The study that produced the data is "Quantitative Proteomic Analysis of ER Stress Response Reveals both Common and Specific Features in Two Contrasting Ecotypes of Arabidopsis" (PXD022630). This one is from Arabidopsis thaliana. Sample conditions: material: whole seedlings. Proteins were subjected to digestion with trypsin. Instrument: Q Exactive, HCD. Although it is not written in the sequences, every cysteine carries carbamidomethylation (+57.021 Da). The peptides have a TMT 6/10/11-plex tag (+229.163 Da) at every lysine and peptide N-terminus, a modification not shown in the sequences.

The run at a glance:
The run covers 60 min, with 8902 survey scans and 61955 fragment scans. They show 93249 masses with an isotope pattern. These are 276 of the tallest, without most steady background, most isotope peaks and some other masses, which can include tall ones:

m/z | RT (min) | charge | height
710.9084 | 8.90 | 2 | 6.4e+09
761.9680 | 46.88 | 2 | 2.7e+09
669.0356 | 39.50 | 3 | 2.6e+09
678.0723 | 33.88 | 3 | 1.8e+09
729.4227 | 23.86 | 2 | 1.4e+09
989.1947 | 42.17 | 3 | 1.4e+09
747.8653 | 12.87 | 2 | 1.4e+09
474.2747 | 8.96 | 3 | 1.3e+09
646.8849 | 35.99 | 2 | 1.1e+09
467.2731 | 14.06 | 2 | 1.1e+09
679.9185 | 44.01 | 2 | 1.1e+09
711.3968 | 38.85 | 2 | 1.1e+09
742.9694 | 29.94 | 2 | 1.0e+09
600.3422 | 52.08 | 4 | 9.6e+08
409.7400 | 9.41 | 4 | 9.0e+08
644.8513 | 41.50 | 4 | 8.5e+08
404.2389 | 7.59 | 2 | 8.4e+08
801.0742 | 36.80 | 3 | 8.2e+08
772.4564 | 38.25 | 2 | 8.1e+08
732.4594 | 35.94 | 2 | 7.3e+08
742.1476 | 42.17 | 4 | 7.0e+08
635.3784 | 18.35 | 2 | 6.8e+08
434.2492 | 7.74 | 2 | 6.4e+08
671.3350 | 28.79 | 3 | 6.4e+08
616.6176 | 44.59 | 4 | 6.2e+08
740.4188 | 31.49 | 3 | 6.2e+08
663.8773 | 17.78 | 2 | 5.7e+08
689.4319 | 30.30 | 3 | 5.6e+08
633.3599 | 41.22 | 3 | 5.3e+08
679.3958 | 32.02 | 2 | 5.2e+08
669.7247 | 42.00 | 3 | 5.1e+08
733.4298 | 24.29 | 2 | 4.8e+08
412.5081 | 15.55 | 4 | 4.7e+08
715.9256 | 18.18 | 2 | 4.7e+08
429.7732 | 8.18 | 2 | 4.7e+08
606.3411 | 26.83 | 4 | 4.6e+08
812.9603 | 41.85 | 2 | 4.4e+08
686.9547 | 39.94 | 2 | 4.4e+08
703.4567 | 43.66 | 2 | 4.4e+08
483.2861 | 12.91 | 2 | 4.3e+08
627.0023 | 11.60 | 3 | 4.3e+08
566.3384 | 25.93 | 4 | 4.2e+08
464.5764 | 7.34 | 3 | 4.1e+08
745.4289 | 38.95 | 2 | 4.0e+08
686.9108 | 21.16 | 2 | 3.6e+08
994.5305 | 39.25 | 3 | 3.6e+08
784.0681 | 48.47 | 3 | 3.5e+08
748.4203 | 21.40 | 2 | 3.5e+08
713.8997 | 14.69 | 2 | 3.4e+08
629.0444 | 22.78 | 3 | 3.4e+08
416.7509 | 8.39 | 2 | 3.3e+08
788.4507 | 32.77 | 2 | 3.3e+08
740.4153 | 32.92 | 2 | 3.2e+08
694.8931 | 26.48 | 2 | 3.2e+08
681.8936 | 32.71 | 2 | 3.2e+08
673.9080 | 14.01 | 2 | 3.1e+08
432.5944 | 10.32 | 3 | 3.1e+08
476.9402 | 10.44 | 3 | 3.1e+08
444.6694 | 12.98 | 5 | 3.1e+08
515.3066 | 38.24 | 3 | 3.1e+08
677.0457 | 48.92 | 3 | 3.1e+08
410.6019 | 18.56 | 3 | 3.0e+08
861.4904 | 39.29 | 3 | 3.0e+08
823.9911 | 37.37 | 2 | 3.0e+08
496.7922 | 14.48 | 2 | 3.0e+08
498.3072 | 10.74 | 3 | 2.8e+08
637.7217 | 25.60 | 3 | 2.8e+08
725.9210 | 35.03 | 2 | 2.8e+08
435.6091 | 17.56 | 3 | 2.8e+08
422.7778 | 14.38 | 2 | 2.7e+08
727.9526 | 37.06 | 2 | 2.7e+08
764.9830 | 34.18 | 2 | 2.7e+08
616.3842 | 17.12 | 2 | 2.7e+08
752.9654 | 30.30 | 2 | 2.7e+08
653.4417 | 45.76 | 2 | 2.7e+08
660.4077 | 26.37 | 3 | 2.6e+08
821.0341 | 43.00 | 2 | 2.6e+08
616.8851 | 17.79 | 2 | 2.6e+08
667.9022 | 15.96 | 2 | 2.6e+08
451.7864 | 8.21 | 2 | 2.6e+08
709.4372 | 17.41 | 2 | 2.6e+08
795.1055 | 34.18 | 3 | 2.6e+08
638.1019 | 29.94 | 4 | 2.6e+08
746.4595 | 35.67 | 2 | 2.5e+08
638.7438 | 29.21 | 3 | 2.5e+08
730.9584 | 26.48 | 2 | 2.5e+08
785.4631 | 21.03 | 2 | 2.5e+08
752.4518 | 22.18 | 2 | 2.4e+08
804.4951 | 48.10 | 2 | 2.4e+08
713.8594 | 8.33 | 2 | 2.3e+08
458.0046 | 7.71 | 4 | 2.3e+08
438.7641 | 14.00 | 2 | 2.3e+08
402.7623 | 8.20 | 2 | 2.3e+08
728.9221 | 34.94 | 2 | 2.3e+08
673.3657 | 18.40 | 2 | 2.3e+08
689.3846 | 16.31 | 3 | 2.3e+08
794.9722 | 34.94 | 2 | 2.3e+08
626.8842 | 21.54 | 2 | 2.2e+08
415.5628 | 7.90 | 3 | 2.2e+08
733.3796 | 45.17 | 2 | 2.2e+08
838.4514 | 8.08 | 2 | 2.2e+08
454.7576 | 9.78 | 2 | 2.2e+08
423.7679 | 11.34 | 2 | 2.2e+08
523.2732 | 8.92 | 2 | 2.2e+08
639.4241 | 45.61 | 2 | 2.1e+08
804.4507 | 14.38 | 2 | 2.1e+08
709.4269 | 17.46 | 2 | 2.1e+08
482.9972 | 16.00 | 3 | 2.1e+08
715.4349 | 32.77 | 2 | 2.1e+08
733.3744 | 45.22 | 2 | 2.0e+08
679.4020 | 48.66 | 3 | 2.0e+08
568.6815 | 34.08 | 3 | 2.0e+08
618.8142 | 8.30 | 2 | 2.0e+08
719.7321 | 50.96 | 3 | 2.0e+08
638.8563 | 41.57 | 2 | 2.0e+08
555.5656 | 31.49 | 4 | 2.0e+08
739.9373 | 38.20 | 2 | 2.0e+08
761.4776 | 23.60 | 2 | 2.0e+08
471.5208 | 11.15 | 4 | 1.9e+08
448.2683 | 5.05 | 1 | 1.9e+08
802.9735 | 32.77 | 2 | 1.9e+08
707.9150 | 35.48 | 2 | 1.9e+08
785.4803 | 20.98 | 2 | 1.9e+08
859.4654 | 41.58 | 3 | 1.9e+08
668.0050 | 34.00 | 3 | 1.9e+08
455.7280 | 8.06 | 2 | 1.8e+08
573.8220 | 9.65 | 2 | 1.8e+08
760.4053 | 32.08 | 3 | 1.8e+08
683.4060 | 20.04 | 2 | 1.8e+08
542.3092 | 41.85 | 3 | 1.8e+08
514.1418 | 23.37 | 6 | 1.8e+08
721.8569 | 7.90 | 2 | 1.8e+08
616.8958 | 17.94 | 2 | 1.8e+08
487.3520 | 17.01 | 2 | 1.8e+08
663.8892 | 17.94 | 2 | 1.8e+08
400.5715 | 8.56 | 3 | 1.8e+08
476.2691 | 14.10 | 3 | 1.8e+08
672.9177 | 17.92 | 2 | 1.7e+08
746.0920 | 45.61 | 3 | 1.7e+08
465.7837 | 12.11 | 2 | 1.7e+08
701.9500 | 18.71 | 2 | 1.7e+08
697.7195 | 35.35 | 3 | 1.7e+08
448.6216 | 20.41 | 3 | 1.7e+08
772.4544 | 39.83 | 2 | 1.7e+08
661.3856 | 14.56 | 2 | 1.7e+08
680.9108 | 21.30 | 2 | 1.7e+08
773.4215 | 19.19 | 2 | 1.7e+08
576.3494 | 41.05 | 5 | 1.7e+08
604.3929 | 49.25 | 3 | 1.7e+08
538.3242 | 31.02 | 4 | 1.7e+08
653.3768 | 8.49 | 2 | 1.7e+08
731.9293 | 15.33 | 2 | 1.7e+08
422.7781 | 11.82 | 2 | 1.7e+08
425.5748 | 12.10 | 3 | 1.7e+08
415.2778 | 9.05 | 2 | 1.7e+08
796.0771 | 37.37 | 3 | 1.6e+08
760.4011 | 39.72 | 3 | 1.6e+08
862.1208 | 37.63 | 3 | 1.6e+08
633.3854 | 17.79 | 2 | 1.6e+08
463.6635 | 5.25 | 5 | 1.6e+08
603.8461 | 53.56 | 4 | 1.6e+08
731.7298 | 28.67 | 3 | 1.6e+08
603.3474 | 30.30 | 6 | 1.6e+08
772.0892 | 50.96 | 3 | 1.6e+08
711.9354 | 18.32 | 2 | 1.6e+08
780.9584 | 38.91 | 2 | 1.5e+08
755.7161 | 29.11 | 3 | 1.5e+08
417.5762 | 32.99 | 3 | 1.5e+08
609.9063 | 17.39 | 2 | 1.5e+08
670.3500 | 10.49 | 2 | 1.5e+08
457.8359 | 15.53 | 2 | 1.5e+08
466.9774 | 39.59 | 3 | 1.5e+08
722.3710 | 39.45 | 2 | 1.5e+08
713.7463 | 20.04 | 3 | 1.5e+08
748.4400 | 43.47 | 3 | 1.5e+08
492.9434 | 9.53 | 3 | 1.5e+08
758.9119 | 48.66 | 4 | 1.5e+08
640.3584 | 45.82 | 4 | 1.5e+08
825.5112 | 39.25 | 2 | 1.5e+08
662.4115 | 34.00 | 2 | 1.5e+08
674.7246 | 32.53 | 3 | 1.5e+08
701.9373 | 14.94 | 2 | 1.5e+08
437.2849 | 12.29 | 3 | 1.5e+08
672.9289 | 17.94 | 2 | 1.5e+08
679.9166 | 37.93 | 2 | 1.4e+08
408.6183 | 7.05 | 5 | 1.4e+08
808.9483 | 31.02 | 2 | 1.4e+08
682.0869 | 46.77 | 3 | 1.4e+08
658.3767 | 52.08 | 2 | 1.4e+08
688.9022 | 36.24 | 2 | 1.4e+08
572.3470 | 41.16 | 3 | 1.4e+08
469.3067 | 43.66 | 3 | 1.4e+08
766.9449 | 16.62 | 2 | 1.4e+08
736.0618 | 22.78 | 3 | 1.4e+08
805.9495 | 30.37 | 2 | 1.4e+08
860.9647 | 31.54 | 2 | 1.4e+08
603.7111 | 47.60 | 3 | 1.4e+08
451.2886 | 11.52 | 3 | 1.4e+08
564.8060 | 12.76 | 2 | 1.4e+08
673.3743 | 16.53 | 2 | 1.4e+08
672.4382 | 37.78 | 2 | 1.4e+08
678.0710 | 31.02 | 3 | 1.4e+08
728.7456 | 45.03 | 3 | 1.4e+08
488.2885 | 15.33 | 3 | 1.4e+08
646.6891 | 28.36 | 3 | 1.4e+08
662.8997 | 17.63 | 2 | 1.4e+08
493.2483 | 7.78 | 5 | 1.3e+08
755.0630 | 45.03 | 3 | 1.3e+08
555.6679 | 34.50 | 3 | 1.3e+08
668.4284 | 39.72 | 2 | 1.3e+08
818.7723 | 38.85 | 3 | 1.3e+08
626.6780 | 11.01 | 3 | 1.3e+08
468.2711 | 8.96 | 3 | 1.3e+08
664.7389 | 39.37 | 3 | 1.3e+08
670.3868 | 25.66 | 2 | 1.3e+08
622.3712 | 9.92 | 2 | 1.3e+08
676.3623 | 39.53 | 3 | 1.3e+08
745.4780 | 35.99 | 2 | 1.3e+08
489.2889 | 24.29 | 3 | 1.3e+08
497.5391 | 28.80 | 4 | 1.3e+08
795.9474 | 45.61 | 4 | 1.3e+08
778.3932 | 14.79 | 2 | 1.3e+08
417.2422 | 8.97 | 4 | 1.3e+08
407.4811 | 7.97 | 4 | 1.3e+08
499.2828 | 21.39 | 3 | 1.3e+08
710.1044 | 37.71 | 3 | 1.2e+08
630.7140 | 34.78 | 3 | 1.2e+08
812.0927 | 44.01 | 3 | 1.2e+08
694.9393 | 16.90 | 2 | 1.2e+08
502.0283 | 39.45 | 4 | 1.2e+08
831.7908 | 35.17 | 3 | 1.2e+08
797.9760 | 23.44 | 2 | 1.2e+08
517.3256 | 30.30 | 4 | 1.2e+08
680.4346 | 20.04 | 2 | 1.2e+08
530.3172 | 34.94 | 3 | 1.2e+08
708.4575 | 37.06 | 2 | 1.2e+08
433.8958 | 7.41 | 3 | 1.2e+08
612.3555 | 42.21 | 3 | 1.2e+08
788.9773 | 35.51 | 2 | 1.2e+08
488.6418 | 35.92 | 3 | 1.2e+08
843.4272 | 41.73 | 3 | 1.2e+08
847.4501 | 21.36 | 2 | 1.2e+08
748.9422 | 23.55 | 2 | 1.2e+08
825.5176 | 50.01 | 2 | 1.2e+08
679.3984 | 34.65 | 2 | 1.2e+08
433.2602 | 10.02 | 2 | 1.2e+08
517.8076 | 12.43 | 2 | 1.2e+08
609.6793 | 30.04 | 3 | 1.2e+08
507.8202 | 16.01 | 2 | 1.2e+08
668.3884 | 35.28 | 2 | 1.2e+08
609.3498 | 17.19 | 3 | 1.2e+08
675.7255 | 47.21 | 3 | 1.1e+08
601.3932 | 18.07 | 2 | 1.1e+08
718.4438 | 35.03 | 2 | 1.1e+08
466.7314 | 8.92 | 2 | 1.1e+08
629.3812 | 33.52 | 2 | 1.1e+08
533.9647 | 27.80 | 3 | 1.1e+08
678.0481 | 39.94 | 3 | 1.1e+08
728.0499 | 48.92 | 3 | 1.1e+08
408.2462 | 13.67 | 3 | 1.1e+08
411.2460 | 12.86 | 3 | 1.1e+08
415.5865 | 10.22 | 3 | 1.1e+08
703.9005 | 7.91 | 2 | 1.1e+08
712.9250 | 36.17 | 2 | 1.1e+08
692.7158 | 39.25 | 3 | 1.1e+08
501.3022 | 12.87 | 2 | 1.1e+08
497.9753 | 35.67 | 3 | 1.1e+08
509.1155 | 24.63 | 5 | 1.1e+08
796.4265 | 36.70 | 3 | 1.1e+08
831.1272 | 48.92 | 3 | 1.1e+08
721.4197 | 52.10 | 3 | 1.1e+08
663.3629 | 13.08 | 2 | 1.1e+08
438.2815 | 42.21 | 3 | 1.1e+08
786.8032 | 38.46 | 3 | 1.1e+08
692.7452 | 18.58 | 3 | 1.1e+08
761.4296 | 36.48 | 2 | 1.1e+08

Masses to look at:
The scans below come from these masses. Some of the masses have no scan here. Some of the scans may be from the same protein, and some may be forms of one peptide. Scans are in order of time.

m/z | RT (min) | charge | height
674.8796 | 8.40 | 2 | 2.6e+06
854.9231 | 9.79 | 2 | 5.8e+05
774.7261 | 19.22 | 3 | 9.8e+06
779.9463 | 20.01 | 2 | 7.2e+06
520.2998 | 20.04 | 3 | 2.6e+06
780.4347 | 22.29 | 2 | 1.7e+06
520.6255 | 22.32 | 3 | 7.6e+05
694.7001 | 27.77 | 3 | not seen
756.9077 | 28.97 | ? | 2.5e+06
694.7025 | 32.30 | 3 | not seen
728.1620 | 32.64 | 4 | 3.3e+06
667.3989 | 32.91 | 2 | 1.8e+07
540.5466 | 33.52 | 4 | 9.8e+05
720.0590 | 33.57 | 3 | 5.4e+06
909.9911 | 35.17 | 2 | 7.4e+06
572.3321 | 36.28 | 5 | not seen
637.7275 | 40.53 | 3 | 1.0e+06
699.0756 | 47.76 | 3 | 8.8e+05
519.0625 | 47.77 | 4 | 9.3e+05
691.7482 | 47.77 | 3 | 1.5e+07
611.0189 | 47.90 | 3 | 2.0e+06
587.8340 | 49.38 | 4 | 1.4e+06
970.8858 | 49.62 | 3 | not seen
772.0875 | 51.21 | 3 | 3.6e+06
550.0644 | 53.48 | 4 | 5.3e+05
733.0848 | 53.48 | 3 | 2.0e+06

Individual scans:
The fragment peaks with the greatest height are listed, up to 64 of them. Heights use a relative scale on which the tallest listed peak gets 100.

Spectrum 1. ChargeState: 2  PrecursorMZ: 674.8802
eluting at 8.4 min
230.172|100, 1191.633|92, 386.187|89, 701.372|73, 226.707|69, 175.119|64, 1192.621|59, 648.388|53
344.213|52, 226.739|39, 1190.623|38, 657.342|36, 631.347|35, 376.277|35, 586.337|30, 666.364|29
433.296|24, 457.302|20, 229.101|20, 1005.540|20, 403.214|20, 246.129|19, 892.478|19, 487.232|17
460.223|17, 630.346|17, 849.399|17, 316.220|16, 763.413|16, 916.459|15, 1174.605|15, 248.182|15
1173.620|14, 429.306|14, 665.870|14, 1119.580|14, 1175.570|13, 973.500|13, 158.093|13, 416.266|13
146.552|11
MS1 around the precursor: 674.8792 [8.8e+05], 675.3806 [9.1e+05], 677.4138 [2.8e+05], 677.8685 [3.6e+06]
Potential peptides:
1. NIEDSQGK	99%
From: Ubiquitin receptor RAD23b (RAD23B, Q84L33)
Fragment assignments: 230.17 (whole tag); 316.22 (a1); 344.21 (b1); 376.28 (y1); 416.27 (y2-NH3); 429.31 (a2); 433.30 (y2); 457.30 (b2); 586.34 (b3); 648.39 (y4); 665.87 (precursor-H2O²⁺); 666.36 (precursor-NH3²⁺); 701.37 (b4); 763.41 (y5); 916.46 (b6); 1005.54 (y7)

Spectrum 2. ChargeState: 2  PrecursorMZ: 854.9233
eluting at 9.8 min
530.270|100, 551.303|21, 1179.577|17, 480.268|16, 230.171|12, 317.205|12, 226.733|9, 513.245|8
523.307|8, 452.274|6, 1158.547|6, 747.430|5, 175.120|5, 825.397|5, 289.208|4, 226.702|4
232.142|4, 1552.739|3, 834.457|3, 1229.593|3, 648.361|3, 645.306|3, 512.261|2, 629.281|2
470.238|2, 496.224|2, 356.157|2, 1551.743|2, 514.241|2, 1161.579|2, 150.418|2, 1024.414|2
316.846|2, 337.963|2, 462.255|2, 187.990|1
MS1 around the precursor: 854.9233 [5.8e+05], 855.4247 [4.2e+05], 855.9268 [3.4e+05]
Potential peptides:
1. SYAPVSTEDPGNSR	90%
From: Isoform 2 of Syntaxin-43 (SYP43, Q9SUJ1-2)
Fragment assignments: 175.12 (y1); 230.17 (whole tag); 289.21 (a1); 317.21 (b1); 356.16 (internal PGNS); 452.27 (a2); 462.26 (b2-H2O); 480.27 (b2); 512.26 (y5-H2O); 513.25 (y5-NH3); 514.24 (y5-NH3+i); 523.31 (a3); 530.27 (y5); 551.30 (b3); 629.28 (internal PVSTED); 645.31 (y6); 648.36 (b4); 747.43 (b5); 834.46 (b6); 1158.55 (y11); 1161.58 (b9-H2O); 1179.58 (b9); 1229.59 (y12)

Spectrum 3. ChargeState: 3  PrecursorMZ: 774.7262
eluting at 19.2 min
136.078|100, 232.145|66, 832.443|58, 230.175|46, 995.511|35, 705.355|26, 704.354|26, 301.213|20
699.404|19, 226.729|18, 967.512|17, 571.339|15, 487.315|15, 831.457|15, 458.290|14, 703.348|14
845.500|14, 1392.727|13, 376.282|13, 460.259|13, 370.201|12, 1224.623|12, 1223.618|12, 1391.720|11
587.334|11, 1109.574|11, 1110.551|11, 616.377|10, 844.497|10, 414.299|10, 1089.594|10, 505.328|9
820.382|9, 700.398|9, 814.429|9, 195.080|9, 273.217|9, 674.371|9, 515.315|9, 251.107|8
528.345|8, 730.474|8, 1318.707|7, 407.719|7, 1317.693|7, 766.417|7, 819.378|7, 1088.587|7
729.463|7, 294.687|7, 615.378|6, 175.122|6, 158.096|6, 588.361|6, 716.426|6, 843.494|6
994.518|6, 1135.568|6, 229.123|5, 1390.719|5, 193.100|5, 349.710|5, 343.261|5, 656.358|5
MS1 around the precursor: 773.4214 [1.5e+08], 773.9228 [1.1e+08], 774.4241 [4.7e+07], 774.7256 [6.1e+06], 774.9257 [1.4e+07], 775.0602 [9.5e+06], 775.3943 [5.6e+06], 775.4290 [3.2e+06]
Potential peptides: not identified

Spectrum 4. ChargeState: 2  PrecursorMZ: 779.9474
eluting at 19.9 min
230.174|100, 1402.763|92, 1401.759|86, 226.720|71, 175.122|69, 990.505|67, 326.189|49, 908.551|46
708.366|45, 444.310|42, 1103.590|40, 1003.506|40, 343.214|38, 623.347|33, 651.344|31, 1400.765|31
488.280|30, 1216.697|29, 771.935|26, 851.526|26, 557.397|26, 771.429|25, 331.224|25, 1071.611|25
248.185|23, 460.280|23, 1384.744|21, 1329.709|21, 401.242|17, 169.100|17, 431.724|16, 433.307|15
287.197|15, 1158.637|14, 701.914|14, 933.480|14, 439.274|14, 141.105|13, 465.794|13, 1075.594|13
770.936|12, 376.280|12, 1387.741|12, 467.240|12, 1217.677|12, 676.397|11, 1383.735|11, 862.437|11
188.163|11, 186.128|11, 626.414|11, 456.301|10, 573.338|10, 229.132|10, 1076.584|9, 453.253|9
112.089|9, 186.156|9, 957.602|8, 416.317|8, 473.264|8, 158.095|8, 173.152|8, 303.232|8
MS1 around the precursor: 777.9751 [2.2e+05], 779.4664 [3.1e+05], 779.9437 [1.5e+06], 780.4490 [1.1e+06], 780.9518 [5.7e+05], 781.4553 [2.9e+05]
Potential peptides:
1. GNSYGPGAGILPAR	99%
From: S-alkyl-thiohydroximate lyase SUR1 (SUR1, Q9SIV0)
Fragment assignments: 112.09 (imm R-NH3); 141.11 (internal PA-CO); 158.10 (y1-NH3); 169.10 (internal PA); 175.12 (y1); 229.13 (y2-NH3); 230.17 (whole tag); 287.20 (b1); 326.19 (y3-NH3); 343.21 (y3); 401.24 (b2); 439.27 (y4-NH3); 456.30 (y4); 460.28 (a3); 488.28 (b3); 623.35 (a4); 626.41 (y6); 651.34 (b4); 708.37 (b5); 770.94 (precursor-H2O²⁺); 771.43 (precursor-NH3²⁺); 771.94 (precursor-NH3²⁺+i); 851.53 (y9); 862.44 (b7); 908.55 (y10); 933.48 (b8); 990.51 (b9); 1071.61 (y11); 1075.59 (a10); 1076.58 (a10+i); 1103.59 (b10); 1158.64 (y12)

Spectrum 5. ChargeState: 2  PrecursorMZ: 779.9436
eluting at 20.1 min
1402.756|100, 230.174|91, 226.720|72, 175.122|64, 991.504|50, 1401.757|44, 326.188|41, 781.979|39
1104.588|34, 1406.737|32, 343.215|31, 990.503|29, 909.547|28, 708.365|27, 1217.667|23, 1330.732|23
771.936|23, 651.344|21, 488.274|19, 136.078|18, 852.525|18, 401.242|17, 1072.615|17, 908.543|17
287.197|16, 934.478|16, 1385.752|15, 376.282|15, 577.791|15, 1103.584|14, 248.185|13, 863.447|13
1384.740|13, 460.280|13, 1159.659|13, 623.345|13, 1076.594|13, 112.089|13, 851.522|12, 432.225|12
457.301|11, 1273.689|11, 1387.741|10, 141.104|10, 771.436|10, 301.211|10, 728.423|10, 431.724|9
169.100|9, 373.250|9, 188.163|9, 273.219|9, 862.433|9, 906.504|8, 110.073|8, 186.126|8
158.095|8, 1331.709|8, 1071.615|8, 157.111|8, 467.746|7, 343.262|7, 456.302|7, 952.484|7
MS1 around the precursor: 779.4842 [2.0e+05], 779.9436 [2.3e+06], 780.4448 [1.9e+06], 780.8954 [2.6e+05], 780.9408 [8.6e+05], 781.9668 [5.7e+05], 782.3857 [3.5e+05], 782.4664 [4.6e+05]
The same precursor as scan 4 and at about the same time. Recurring here: scan 4's b9, b10, y1, y3, y4, y9, y10 and y11.
Potential peptides:
1. GNSYGPGAGILPAR	99%
From: S-alkyl-thiohydroximate lyase SUR1 (SUR1, Q9SIV0)
Fragment assignments: 112.09 (imm R-NH3); 136.08 (imm Y); 157.11 (y1-H2O); 158.10 (y1-NH3); 175.12 (y1); 230.17 (whole tag); 287.20 (b1); 326.19 (y3-NH3); 343.22 (y3); 373.25 (a2); 401.24 (b2); 456.30 (y4); 460.28 (a3); 488.27 (b3); 623.35 (a4); 651.34 (b4); 708.37 (b5); 771.44 (precursor-NH3²⁺); 851.52 (y9); 862.43 (b7); 908.54 (y10); 990.50 (b9); 1071.62 (y11); 1103.58 (b10)

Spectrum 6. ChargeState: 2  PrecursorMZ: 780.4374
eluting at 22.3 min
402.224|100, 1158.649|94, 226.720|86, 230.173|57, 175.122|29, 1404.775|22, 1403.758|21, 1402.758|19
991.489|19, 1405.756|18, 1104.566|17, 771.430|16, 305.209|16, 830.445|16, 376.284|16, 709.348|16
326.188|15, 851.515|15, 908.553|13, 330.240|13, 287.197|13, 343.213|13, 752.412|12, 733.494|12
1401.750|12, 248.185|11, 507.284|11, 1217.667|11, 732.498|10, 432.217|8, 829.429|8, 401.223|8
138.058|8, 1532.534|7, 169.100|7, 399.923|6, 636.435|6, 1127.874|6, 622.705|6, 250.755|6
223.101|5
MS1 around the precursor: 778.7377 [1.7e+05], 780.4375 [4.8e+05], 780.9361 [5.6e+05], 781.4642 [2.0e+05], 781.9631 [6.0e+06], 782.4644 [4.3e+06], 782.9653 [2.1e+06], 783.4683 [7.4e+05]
Compared with scan 4, the neutral mass is about 0.98 Da heavier. The peaks in common include scan 4's b1, y1, y3, y9, y10 and y12. Shifted by that mass: that scan's b2 to 402.22, b5 to 709.35, b9 to 991.49, b10 to 1104.57.
Potential peptides:
1. GN(deam)SYGPGAGILPAR	99%
From: S-alkyl-thiohydroximate lyase SUR1 (SUR1, Q9SIV0)
Fragment assignments: 169.10 (internal PA); 175.12 (y1); 230.17 (whole tag); 287.20 (b1); 326.19 (y3-NH3); 343.21 (y3); 402.22 (b2); 709.35 (b5); 771.43 (precursor-H2O²⁺); 851.52 (y9); 908.55 (y10); 991.49 (b9); 1104.57 (b10); 1158.65 (y12); 1217.67 (b11)

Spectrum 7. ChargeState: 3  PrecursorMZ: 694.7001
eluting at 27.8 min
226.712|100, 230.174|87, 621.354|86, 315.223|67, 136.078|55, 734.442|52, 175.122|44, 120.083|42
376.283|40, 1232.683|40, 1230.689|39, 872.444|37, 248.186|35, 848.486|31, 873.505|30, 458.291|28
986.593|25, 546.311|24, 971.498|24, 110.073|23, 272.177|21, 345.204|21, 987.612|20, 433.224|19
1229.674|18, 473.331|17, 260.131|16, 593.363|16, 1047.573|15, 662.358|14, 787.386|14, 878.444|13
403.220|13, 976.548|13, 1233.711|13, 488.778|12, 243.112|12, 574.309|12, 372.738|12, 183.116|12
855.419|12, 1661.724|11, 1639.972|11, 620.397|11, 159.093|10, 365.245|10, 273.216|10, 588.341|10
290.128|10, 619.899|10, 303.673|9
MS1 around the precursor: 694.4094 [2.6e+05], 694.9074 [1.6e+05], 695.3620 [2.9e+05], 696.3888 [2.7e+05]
Potential peptides:
1. DLYINQAVQM(ox)DISGNR	99%
From: Small ribosomal subunit protein eS7y (RPS7B, Q9M885)
Fragment assignments: 136.08 (imm Y); 175.12 (y1); 230.17 (whole tag); 345.20 (b1); 433.22 (y4); 458.29 (b2); 546.31 (y5); 593.36 (a3); 621.35 (b3); 734.44 (b4); 848.49 (b5); 872.44 (y8-CH4SO); 971.50 (y9-CH4SO); 976.55 (b6)

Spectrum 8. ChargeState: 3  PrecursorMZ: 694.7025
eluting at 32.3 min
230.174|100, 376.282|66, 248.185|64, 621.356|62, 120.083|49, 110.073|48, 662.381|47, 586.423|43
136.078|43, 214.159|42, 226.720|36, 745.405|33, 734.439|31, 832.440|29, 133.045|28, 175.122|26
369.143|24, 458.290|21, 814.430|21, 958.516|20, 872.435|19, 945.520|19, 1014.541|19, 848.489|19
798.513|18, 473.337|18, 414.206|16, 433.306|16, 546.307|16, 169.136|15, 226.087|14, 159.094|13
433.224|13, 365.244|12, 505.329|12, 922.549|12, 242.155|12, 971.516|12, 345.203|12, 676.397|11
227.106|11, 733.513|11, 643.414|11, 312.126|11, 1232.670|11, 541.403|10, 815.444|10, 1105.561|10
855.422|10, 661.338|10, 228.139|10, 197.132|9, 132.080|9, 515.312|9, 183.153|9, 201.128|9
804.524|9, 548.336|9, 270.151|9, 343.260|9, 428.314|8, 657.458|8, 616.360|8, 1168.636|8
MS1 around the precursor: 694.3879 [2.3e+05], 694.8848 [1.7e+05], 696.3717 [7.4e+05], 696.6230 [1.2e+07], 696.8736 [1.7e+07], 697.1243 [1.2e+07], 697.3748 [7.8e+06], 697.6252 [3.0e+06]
Same precursor as scan 7, but 5 min later. Recurring here: scan 7's b1, b2, b3, b4, b5, y1, y4 and y5.
Potential peptides:
1. DLYINQAVQM(ox)DISGNR	99%
From: Small ribosomal subunit protein eS7y (RPS7B, Q9M885)
Fragment assignments: 136.08 (imm Y); 175.12 (y1); 230.17 (whole tag); 345.20 (b1); 433.22 (y4); 458.29 (b2); 546.31 (y5); 621.36 (b3); 661.34 (y6); 734.44 (b4); 848.49 (b5); 872.44 (y8-CH4SO); 971.52 (y9-CH4SO)

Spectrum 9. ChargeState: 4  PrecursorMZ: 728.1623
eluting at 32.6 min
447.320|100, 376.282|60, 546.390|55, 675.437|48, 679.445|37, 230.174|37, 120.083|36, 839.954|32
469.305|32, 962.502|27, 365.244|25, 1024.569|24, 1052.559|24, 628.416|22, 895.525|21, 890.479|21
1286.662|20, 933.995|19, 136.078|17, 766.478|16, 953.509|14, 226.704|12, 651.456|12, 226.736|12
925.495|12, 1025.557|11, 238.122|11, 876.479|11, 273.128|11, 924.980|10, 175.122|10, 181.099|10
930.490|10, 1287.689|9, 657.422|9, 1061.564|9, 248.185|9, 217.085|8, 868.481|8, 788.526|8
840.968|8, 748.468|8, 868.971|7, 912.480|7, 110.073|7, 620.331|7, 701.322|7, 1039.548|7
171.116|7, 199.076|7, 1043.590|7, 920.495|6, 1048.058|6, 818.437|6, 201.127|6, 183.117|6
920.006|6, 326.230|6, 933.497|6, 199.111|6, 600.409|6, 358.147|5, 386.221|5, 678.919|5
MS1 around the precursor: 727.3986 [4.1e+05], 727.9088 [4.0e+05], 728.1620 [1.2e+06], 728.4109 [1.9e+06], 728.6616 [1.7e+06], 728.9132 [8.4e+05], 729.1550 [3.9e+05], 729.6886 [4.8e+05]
Potential peptides:
1. Q(-nh3)KPISEEFDYTSGPTIEVAK	35%
2. something else	65%
From: Large ribosomal subunit protein uL18c (RPL18, Q9SX68), if the peptide is right
Fragment assignments: 120.08 (imm F); 136.08 (imm Y); 171.12 (internal VA); 181.10 (internal PT-H2O); 183.12 (internal IS-H2O); 199.08 (internal SE-H2O); 199.11 (internal PT); 201.13 (internal IS); 217.09 (internal SE); 230.17 (whole tag); 376.28 (y1); 447.32 (y2); 546.39 (y3); 657.42 (y4-H2O); 675.44 (y4); 788.53 (y5); 839.95 (b10²⁺); 890.48 (b11²⁺); 934.00 (b12²⁺); 953.51 (b13-H2O²⁺); 962.50 (b13²⁺); 1052.56 (b15-H2O²⁺); 1061.56 (b15²⁺)

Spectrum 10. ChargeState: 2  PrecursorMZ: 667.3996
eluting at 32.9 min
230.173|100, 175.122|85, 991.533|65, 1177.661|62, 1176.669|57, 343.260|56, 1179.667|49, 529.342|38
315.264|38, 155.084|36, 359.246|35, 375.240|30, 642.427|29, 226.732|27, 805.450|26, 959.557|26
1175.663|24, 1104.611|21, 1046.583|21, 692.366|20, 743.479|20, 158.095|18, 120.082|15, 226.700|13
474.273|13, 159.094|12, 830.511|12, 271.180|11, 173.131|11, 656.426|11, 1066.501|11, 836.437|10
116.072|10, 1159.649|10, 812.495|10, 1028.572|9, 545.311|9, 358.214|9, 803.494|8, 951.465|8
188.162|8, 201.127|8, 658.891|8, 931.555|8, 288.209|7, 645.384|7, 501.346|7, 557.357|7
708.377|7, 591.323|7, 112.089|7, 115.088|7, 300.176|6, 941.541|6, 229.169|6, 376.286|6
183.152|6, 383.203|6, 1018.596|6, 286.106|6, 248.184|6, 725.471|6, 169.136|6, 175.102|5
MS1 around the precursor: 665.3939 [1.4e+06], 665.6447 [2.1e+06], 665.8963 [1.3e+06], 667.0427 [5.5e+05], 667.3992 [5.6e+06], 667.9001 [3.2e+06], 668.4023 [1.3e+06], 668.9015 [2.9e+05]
Potential peptides:
1. LWLTSESLR	99%
From: Probable methyltransferase PMT1 (At3g23300, Q8H118) (or a close relative)
Fragment assignments: 112.09 (imm R-NH3); 158.10 (y1-NH3); 159.09 (imm W); 173.13 (internal SL-CO); 175.12 (y1); 201.13 (internal SL); 230.17 (whole tag); 271.18 (y2-NH3); 288.21 (y2); 300.18 (internal WL); 315.26 (a1); 343.26 (b1); 358.21 (y3-NH3); 375.24 (y3); 501.35 (a2); 529.34 (b2); 591.32 (y5); 642.43 (b3); 658.89 (precursor-NH3²⁺); 692.37 (y6); 725.47 (b4-H2O); 743.48 (b4); 805.45 (y7); 812.50 (b5-H2O); 830.51 (b5); 931.56 (a6); 941.54 (b6-H2O); 959.56 (b6); 991.53 (y8); 1018.60 (a7); 1028.57 (b7-H2O); 1046.58 (b7)

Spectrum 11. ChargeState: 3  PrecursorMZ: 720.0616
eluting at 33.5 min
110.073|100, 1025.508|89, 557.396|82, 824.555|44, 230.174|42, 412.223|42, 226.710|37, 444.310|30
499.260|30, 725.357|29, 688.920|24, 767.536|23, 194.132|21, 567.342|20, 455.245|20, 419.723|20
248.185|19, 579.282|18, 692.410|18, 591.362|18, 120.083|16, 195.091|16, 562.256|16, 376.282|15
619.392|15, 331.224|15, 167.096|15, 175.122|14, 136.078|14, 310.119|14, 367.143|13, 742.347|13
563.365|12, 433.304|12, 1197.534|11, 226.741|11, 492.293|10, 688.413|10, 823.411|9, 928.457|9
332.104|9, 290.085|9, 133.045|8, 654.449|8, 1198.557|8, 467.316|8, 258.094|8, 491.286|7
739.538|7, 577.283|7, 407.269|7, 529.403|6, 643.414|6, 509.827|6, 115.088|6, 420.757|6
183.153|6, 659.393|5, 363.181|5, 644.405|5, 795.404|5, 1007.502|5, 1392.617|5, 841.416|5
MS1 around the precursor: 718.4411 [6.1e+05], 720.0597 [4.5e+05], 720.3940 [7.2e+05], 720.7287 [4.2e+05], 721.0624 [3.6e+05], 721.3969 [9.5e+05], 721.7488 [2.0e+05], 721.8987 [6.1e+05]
Potential peptides:
1. TILPLGHGDPSVYPCFR	99%
From: S-alkyl-thiohydroximate lyase SUR1 (SUR1, Q9SIV0)
Fragment assignments: 110.07 (imm H); 120.08 (imm F); 133.05 (imm C(cam)); 136.08 (imm Y); 167.10 (internal GH-CO); 175.12 (y1); 195.09 (internal GH); 230.17 (whole tag); 258.09 (internal PC); 310.12 (internal HGD); 331.22 (b1); 367.14 (internal GHGD); 444.31 (b2); 509.83 (b8²⁺); 529.40 (a3); 557.40 (b3); 562.26 (y4-NH3); 567.34 (b9²⁺); 577.28 (internal PLGHGD); 579.28 (y4); 654.45 (b4); 659.39 (b11²⁺); 739.54 (a5); 742.35 (y5); 767.54 (b5); 824.56 (b6); 841.42 (y6); 928.46 (y7); 1007.50 (y8-H2O); 1025.51 (y8)

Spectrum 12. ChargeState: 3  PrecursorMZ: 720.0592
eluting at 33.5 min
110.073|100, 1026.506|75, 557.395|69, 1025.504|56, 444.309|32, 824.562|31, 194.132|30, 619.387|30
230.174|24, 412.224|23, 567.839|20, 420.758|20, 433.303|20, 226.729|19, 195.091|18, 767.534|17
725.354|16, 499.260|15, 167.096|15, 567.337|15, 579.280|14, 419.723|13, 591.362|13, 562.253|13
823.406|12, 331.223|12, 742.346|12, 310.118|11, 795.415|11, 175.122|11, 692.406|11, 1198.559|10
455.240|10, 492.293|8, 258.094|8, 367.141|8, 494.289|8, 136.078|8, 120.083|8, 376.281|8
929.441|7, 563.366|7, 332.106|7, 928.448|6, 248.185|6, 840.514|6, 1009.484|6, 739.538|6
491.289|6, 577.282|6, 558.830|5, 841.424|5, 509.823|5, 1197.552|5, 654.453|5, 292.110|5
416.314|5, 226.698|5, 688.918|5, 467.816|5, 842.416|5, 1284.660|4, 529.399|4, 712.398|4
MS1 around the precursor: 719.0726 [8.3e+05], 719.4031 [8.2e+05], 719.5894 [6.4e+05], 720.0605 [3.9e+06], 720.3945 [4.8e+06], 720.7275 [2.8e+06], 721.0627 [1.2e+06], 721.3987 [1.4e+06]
The same precursor as scan 11 and at about the same time. Recurring here: scan 11's b8²⁺, b9²⁺, y1, y4, y5, y6, y7 and y8.
Potential peptides:
1. TILPLGHGDPSVYPCFR	99%
From: S-alkyl-thiohydroximate lyase SUR1 (SUR1, Q9SIV0)
Fragment assignments: 110.07 (imm H); 120.08 (imm F); 136.08 (imm Y); 167.10 (internal GH-CO); 175.12 (y1); 195.09 (internal GH); 230.17 (whole tag); 258.09 (internal PC); 310.12 (internal HGD); 331.22 (b1); 367.14 (internal GHGD); 416.31 (a2); 444.31 (b2); 509.82 (b8²⁺); 529.40 (a3); 557.40 (b3); 562.25 (y4-NH3); 567.34 (b9²⁺); 567.84 (b9²⁺+i); 577.28 (internal PLGHGD); 579.28 (y4); 654.45 (b4); 739.54 (a5); 742.35 (y5); 767.53 (b5); 824.56 (b6); 841.42 (y6); 842.42 (y6+i); 928.45 (y7); 929.44 (y7+i); 1025.50 (y8); 1197.55 (y10)

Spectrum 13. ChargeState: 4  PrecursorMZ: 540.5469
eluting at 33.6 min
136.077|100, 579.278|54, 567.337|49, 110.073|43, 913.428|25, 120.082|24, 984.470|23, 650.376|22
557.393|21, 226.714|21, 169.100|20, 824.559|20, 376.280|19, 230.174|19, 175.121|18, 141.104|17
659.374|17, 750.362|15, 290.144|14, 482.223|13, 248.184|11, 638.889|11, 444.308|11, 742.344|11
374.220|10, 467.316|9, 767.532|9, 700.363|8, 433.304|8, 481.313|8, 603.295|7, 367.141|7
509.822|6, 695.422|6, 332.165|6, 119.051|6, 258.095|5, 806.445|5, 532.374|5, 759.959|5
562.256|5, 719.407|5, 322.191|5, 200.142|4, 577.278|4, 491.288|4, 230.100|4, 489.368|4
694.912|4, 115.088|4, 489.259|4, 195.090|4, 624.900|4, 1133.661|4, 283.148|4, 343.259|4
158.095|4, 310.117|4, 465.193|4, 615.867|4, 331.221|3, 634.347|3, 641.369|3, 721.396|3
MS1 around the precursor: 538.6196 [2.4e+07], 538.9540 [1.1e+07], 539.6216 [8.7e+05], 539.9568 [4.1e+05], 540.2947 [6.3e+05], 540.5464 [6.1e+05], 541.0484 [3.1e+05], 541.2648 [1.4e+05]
Potential peptides:
1. TILPLGHGDPSVYPCFR via the M+1 peak	99%
From: S-alkyl-thiohydroximate lyase SUR1 (SUR1, Q9SIV0)
Fragment assignments: 110.07 (imm H); 120.08 (imm F); 136.08 (imm Y); 158.10 (y1-NH3); 175.12 (y1); 195.09 (internal GH); 230.10 (internal PC-CO); 230.17 (whole tag); 258.10 (internal PC); 290.14 (y4²⁺); 310.12 (internal HGD); 322.19 (y2); 331.22 (b1); 367.14 (internal GHGD); 444.31 (b2); 465.19 (y3-NH3); 481.31 (b7²⁺); 482.22 (y3); 509.82 (b8²⁺); 557.39 (b3); 562.26 (y4-NH3); 567.34 (b9²⁺); 577.28 (internal PLGHGD); 579.28 (y4); 615.87 (b10²⁺); 650.38 (b11-H2O²⁺); 659.37 (b11²⁺); 742.34 (y5); 767.53 (b5); 824.56 (b6); 1133.66 (b9)

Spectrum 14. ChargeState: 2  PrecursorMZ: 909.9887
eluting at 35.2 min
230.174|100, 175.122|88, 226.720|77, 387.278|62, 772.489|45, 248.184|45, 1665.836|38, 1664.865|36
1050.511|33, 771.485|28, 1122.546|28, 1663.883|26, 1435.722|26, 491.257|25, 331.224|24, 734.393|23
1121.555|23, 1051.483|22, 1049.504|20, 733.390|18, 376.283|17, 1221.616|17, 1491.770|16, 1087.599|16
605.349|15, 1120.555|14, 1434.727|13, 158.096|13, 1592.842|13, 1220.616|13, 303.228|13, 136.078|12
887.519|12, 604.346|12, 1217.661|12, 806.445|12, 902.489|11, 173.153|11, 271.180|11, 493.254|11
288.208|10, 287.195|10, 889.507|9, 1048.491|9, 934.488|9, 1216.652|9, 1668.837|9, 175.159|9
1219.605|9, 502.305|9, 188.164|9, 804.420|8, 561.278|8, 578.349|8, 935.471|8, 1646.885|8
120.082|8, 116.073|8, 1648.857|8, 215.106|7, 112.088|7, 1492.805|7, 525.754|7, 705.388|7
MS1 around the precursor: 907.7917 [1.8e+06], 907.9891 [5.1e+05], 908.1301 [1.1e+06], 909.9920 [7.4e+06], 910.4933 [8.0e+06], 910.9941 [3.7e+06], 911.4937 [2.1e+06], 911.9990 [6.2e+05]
Potential peptides:
1. TCIEAEDAVVDVLR	99%
From: S-alkyl-thiohydroximate lyase SUR1 (SUR1, Q9SIV0)
Fragment assignments: 112.09 (imm R-NH3); 158.10 (y1-NH3); 175.12 (y1); 230.17 (whole tag); 271.18 (y2-NH3); 288.21 (y2); 303.23 (a1); 331.22 (b1); 387.28 (y3); 491.26 (b2); 502.31 (y4); 604.35 (b3); 705.39 (a4); 733.39 (b4); 771.49 (y7); 804.42 (b5); 1048.49 (b7)

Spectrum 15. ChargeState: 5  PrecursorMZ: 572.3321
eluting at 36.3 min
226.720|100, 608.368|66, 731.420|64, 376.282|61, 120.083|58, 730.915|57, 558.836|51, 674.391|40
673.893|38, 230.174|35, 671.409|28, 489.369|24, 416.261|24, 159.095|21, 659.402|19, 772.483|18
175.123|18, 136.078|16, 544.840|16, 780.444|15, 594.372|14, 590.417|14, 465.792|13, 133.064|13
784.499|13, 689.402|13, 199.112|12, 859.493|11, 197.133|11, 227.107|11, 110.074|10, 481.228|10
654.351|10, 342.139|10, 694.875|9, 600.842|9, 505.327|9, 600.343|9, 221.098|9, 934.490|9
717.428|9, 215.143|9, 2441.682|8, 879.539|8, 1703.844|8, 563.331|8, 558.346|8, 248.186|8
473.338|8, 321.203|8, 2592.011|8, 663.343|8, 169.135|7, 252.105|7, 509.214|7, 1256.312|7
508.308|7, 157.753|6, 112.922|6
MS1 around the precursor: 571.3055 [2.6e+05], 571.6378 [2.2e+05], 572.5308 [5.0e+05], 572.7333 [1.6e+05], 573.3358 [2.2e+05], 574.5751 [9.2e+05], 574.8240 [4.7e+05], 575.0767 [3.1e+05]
Potential peptides:
1. EKDVWVMNVVPEDGPNTLK	99%
From: Probable methyltransferase PMT1 (At3g23300, Q8H118) (or a close relative)
Fragment assignments: 159.10 (imm W); 230.17 (whole tag); 342.14 (internal PED); 376.28 (y1); 416.26 (b3²⁺); 465.79 (b4²⁺); 489.37 (y2); 558.84 (b5²⁺); 590.42 (y3); 600.34 (y9²⁺); 600.84 (y9²⁺+i); 608.37 (b6²⁺); 673.89 (b7²⁺); 674.39 (b7²⁺+i); 730.92 (b8²⁺); 731.42 (b8²⁺+i); 780.44 (b9²⁺); 784.50 (y5-NH3)

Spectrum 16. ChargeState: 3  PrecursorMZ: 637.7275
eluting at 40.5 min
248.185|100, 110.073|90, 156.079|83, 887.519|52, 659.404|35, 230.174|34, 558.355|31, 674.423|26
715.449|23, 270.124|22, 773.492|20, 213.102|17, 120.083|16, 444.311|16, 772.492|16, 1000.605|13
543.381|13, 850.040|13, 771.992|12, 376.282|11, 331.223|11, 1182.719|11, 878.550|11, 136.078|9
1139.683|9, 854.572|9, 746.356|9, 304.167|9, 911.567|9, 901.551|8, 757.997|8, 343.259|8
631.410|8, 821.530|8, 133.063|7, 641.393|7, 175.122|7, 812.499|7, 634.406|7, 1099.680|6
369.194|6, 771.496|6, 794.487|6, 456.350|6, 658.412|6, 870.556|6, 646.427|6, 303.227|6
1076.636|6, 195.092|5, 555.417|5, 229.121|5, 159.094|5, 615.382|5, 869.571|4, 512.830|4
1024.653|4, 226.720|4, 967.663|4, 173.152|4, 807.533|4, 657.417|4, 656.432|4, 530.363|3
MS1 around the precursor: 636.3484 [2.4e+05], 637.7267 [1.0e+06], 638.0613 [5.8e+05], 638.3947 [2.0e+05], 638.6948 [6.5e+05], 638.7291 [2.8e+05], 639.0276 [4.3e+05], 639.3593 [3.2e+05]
Potential peptides:
1. DTVALTGGPLISVLLGR	50%
2. LTIQTTGKSM(ox)K	5%
3. something else	45%
The fragments do not clearly separate these candidates.
From: peroxidase (AT9943_LOCUS12579, A0A7G2EMY2), if the peptide is right
Fragment assignments, assuming the first: 175.12 (y1); 230.17 (whole tag); 512.83 (y10²⁺); 812.50 (b6-H2O); 870.56 (y8); 887.52 (b7); 967.66 (y9); 1024.65 (y10); 1182.72 (y12)

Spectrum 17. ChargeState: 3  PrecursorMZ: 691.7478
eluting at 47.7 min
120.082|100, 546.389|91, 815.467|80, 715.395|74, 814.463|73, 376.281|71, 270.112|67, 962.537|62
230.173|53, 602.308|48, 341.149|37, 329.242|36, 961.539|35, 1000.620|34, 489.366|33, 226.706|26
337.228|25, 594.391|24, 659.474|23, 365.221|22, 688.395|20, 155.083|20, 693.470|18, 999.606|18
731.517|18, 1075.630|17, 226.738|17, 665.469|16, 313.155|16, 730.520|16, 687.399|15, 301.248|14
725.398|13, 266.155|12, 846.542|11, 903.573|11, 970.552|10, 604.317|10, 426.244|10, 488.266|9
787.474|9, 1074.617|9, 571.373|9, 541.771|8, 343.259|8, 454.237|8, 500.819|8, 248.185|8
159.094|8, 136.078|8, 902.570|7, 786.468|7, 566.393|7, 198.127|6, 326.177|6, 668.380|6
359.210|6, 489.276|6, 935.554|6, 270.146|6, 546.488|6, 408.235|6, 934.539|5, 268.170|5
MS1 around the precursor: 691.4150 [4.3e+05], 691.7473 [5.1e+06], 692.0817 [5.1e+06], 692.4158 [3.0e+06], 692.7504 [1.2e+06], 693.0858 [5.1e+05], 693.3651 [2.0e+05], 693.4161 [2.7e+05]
Potential peptides:
1. EENLVFLPGDALGLK	99%
From: S-alkyl-thiohydroximate lyase SUR1 (SUR1, Q9SIV0)
Fragment assignments: 120.08 (imm F); 155.08 (internal PG); 230.17 (whole tag); 268.17 (internal LPG); 270.11 (internal PGD); 341.15 (internal PGDA); 376.28 (y1); 454.24 (internal PGDAL); 488.27 (b2); 489.28 (b2+i); 489.37 (y2); 546.39 (y3); 602.31 (b3); 659.47 (y4); 687.40 (a4); 715.40 (b4); 730.52 (y5); 786.47 (a5); 814.46 (b5); 902.57 (y7); 961.54 (b6); 999.61 (y8); 1074.62 (b7)

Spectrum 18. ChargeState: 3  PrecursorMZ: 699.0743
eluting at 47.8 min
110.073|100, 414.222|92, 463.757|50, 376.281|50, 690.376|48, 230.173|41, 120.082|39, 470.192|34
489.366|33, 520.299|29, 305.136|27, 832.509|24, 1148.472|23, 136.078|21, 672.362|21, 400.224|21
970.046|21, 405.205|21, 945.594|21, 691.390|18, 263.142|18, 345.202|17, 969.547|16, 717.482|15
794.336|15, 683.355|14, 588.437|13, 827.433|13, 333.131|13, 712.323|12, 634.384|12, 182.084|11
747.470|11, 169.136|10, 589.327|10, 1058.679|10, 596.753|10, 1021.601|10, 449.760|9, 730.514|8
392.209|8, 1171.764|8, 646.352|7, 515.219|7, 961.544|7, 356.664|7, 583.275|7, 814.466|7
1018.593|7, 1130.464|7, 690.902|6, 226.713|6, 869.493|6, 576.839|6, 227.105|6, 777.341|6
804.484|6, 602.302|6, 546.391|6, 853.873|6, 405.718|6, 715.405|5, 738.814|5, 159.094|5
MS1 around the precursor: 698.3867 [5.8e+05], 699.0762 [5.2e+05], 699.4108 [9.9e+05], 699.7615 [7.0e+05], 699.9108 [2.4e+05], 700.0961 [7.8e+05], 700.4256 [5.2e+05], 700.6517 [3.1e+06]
Relative to scan 17, this peptide measures about 21.98 Da heavier. Recurring here: that scan's b3, b4, b5, b6, y1, y2, y3 and y5. Moved by the same mass: scan 17's y8 to 1021.60.
Potential peptides:
1. EENLVFLPGDALGLK and a sodium ion in place of a proton (+21.982 Da), position not fixed by the fragments	90%
From: S-alkyl-thiohydroximate lyase SUR1 (SUR1, Q9SIV0)
Fragment assignments: 120.08 (imm F); 230.17 (whole tag); 376.28 (y1); 489.37 (y2); 546.39 (y3); 602.30 (b3); 715.41 (b4); 730.51 (y5); 747.47 (y12²⁺); 804.48 (y13²⁺); 814.47 (b5); 961.54 (b6); 1021.60 (y8)

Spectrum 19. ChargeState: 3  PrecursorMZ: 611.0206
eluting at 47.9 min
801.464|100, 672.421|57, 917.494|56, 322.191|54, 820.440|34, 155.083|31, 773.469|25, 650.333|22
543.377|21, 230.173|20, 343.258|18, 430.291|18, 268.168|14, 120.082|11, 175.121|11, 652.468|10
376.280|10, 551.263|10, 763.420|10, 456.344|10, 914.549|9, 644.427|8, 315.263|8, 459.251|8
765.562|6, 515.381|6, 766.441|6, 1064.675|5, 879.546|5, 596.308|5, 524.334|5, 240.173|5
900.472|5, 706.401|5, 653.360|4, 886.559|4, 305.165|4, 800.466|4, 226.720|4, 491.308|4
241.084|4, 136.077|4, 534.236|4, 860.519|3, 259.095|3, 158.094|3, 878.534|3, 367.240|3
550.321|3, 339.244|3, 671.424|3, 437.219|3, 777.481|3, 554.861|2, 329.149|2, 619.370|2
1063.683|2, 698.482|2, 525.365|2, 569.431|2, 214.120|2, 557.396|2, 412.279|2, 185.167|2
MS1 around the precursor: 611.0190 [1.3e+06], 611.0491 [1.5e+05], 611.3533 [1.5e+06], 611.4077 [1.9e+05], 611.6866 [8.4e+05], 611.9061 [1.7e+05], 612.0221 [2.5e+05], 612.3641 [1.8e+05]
Potential peptides:
1. LSIEEIPGIVNDFR	99%
From: 12-oxophytodienoate reductase 2 (OPR2, Q8GYB8)
Fragment assignments: 120.08 (imm F); 155.08 (internal PG); 158.09 (y1-NH3); 175.12 (y1); 214.12 (internal VN); 230.17 (whole tag); 241.08 (internal EE-H2O); 259.10 (internal EE); 268.17 (internal IPG); 305.17 (y2-NH3); 315.26 (a1); 322.19 (y2); 329.15 (internal VND); 343.26 (b1); 367.24 (internal PGIV); 412.28 (b2-H2O); 430.29 (b2); 437.22 (y3); 459.25 (y8²⁺); 515.38 (a3); 525.37 (b3-H2O); 534.24 (y4-NH3); 543.38 (b3); 551.26 (y4); 596.31 (internal PGIVND); 644.43 (a4); 650.33 (y5); 672.42 (b4); 763.42 (y6); 773.47 (a5); 801.46 (b5); 820.44 (y7); 886.56 (a6); 900.47 (y8-NH3); 914.55 (b6); 917.49 (y8)

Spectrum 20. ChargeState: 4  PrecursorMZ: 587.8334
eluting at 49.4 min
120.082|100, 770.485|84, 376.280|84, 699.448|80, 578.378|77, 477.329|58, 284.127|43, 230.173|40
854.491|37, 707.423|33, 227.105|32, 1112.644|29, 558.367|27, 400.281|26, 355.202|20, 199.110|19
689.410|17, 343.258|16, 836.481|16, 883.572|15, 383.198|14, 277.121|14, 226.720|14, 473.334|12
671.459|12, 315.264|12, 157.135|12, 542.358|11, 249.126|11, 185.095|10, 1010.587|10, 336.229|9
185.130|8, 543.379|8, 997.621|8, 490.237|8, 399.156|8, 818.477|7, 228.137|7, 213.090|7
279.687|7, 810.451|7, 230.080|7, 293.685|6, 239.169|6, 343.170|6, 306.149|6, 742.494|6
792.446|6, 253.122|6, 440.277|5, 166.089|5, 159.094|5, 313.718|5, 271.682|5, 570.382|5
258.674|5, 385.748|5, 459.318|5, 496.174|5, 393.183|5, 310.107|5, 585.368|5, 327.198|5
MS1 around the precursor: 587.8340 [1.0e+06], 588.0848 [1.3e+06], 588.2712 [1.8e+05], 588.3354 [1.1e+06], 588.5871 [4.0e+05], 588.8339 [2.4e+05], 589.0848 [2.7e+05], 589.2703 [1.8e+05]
Potential peptides:
1. IGWIALNDPEGVFETTK	99%
From: S-alkyl-thiohydroximate lyase SUR1 (SUR1, Q9SIV0)
Fragment assignments: 120.08 (imm F); 157.14 (internal IA-CO); 159.09 (imm W); 185.10 (internal DP-CO); 185.13 (internal IA); 199.11 (internal PE-CO); 213.09 (internal DP); 227.11 (internal PE); 228.14 (internal LN); 230.08 (internal ND); 230.17 (whole tag); 239.17 (y2²⁺); 249.13 (internal FE-CO); 277.12 (internal FE); 284.13 (internal PEG); 315.26 (a1); 343.17 (internal LND); 343.26 (b1); 376.28 (y1); 383.20 (internal PEGV); 399.16 (internal DPEG); 400.28 (b2); 459.32 (y2-H2O); 477.33 (y2); 558.37 (a3); 578.38 (y3); 671.46 (a4); 689.41 (y4-H2O); 699.45 (b4); 707.42 (y4); 742.49 (a5); 770.49 (b5); 836.48 (y5-H2O); 854.49 (y5); 883.57 (b6); 997.62 (b7); 1010.59 (y7); 1112.64 (b8)

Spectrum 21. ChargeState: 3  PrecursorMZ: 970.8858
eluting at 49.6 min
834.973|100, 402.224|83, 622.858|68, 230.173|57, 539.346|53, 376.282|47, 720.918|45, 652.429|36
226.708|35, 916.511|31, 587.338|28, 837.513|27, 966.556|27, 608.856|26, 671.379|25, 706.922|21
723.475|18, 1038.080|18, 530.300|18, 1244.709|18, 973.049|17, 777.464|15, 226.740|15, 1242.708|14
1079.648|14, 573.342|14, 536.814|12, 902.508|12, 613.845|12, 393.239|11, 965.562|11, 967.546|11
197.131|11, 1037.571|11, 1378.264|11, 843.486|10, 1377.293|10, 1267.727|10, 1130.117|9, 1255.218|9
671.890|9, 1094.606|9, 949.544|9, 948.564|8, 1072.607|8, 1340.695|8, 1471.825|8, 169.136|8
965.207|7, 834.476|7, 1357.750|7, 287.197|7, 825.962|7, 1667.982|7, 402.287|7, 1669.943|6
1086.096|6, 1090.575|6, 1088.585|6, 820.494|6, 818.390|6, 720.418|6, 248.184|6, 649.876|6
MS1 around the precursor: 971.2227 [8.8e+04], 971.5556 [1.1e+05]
Potential peptides:
1. GDPSKETAPVLDYLENALYK	99%
From: Glutathione S-transferase L3 (GSTL3, Q9LZ06)
Fragment assignments: 169.14 (internal PV-CO); 197.13 (internal PV); 230.17 (whole tag); 287.20 (b1); 376.28 (y1); 402.22 (b2); 536.81 (b6²⁺); 539.35 (y2); 587.34 (b7²⁺); 613.85 (b8-H2O²⁺); 622.86 (b8²⁺); 652.43 (y3); 671.38 (b9²⁺); 671.89 (b9²⁺+i); 720.92 (b10²⁺); 723.48 (y4); 777.46 (b11²⁺); 820.49 (y5-NH3); 825.96 (b12-H2O²⁺); 834.97 (b12²⁺); 837.51 (y5); 843.49 (internal PSKETA); 916.51 (b13²⁺); 949.54 (y6-NH3); 965.21 (precursor-NH3³⁺); 966.56 (y6); 967.55 (y6+i); 973.05 (b14²⁺); 1037.57 (b15²⁺); 1038.08 (b15²⁺+i); 1072.61 (b6); 1079.65 (y7); 1086.10 (b16-NH3²⁺); 1094.61 (b16²⁺); 1130.12 (b17²⁺); 1242.71 (y8); 1244.71 (b8); 1255.22 (y18²⁺); 1340.70 (y9-NH3); 1357.75 (y9)

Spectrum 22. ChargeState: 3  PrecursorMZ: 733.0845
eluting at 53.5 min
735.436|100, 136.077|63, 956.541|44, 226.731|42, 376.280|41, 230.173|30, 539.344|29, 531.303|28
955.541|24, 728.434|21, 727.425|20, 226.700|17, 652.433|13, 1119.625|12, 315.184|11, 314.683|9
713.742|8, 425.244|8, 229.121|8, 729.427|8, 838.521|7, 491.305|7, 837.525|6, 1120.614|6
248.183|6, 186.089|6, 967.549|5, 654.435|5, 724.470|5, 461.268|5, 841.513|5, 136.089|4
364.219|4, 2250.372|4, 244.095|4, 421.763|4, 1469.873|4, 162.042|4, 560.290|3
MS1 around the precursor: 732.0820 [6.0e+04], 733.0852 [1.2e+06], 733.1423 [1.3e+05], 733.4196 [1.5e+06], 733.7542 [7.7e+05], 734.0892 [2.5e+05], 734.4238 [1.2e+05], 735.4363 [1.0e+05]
Compared with scan 21, the neutral mass is about 713.40 Da lighter. Shared peaks include scan 21's y1, y2, y3 and y5. Moved by the same mass: that scan's b8 to 531.30 (b3 here).
Potential peptides:
1. ETAPVLDYLENALYK	99%
From: Glutathione S-transferase L3 (GSTL3, Q9LZ06)
Fragment assignments: 136.08 (imm Y); 230.17 (whole tag); 376.28 (y1); 425.24 (internal PVLD); 531.30 (b3); 539.34 (y2); 652.43 (y3); 727.43 (b5); 837.53 (y5); 838.52 (y5+i); 955.54 (b7)

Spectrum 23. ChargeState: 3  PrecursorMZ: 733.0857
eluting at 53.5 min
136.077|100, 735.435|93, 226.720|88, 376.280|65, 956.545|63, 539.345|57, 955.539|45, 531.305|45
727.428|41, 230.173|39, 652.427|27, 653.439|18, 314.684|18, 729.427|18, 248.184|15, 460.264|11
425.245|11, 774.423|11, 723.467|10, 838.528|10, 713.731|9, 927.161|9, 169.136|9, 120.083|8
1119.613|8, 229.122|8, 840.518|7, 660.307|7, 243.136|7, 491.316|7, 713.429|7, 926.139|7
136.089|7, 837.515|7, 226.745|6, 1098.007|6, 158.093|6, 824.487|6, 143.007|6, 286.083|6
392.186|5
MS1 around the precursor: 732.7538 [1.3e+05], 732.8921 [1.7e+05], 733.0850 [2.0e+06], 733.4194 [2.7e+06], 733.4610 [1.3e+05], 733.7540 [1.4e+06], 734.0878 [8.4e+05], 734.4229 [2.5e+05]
Same precursor as scan 22 and at about the same time. Recurring here: scan 22's b3, b5, b7, y1, y2, y3 and y5.
Potential peptides:
1. ETAPVLDYLENALYK	99%
From: Glutathione S-transferase L3 (GSTL3, Q9LZ06)
Fragment assignments: 136.08 (imm Y); 229.12 (internal LD); 230.17 (whole tag); 243.14 (internal LE); 376.28 (y1); 392.19 (internal LDY); 425.25 (internal PVLD); 460.26 (b2); 531.31 (b3); 539.35 (y2); 652.43 (y3); 653.44 (y3+i); 723.47 (y4); 727.43 (b5); 837.52 (y5); 840.52 (b6); 955.54 (b7)

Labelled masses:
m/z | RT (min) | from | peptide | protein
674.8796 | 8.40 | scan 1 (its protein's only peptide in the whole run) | NIEDSQGK | RAD23B (rests on one peptide)
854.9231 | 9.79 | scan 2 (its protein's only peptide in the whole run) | SYAPVSTEDPGNSR | SYP43 (rests on one peptide)
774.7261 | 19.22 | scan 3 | unlabelled | -
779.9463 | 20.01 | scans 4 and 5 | GNSYGPGAGILPAR | SUR1
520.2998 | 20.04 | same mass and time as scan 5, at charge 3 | GNSYGPGAGILPAR | SUR1
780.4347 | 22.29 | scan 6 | GN(deam)SYGPGAGILPAR | SUR1
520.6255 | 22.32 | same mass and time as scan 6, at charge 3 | GN(deam)SYGPGAGILPAR | SUR1
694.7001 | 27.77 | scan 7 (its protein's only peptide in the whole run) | DLYINQAVQM(ox)DISGNR | RPS7B (rests on one peptide)
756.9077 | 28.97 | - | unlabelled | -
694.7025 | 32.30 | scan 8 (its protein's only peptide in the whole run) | DLYINQAVQM(ox)DISGNR | RPS7B (rests on one peptide)
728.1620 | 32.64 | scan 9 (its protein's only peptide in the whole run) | Q(-nh3)KPISEEFDYTSGPTIEVAK (only a guess) | RPL18, if the peptide is right (rests on one peptide)
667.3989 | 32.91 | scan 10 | LWLTSESLR | At3g23300 (or a close relative)
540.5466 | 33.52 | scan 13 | TILPLGHGDPSVYPCFR via the M+1 peak | SUR1
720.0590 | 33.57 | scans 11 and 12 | TILPLGHGDPSVYPCFR | SUR1
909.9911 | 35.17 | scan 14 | TCIEAEDAVVDVLR | SUR1
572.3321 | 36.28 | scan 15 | EKDVWVMNVVPEDGPNTLK | At3g23300 (or a close relative)
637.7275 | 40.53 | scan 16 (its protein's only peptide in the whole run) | DTVALTGGPLISVLLGR (uncertain) | peroxidase (A0A7G2EMY2), if the peptide is right (rests on one peptide)
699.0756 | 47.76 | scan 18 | EENLVFLPGDALGLK and a sodium ion in place of a proton (+21.982 Da), position not fixed by the fragments | SUR1
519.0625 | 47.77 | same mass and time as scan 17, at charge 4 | EENLVFLPGDALGLK | SUR1
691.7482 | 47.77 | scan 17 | EENLVFLPGDALGLK | SUR1
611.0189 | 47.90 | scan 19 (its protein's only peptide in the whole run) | LSIEEIPGIVNDFR | OPR2 (rests on one peptide)
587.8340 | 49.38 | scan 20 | IGWIALNDPEGVFETTK | SUR1
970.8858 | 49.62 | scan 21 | GDPSKETAPVLDYLENALYK | GSTL3
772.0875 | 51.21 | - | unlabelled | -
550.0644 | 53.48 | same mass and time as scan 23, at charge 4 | ETAPVLDYLENALYK | GSTL3
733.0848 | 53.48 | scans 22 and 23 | ETAPVLDYLENALYK | GSTL3

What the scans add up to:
- Scans 4, 5, 6, 11, 12, 13, 14, 17, 18 and 20: 5 peptides of S-alkyl-thiohydroximate lyase SUR1 (SUR1, Q9SIV0). These scans cover residues 67-97, 101-114, 285-301 and 397-411 of its 462 residues.
- Scans 10 and 15: 2 peptides of Probable methyltransferase PMT1 (At3g23300, Q8H118). These scans cover residues 474-492 and 600-608 of its 611 residues. Each could also come from a close relative.
- Scans 21, 22 and 23: 2 peptides of Glutathione S-transferase L3 (GSTL3, Q9LZ06). These scans cover residues 140-159 of its 235 residues.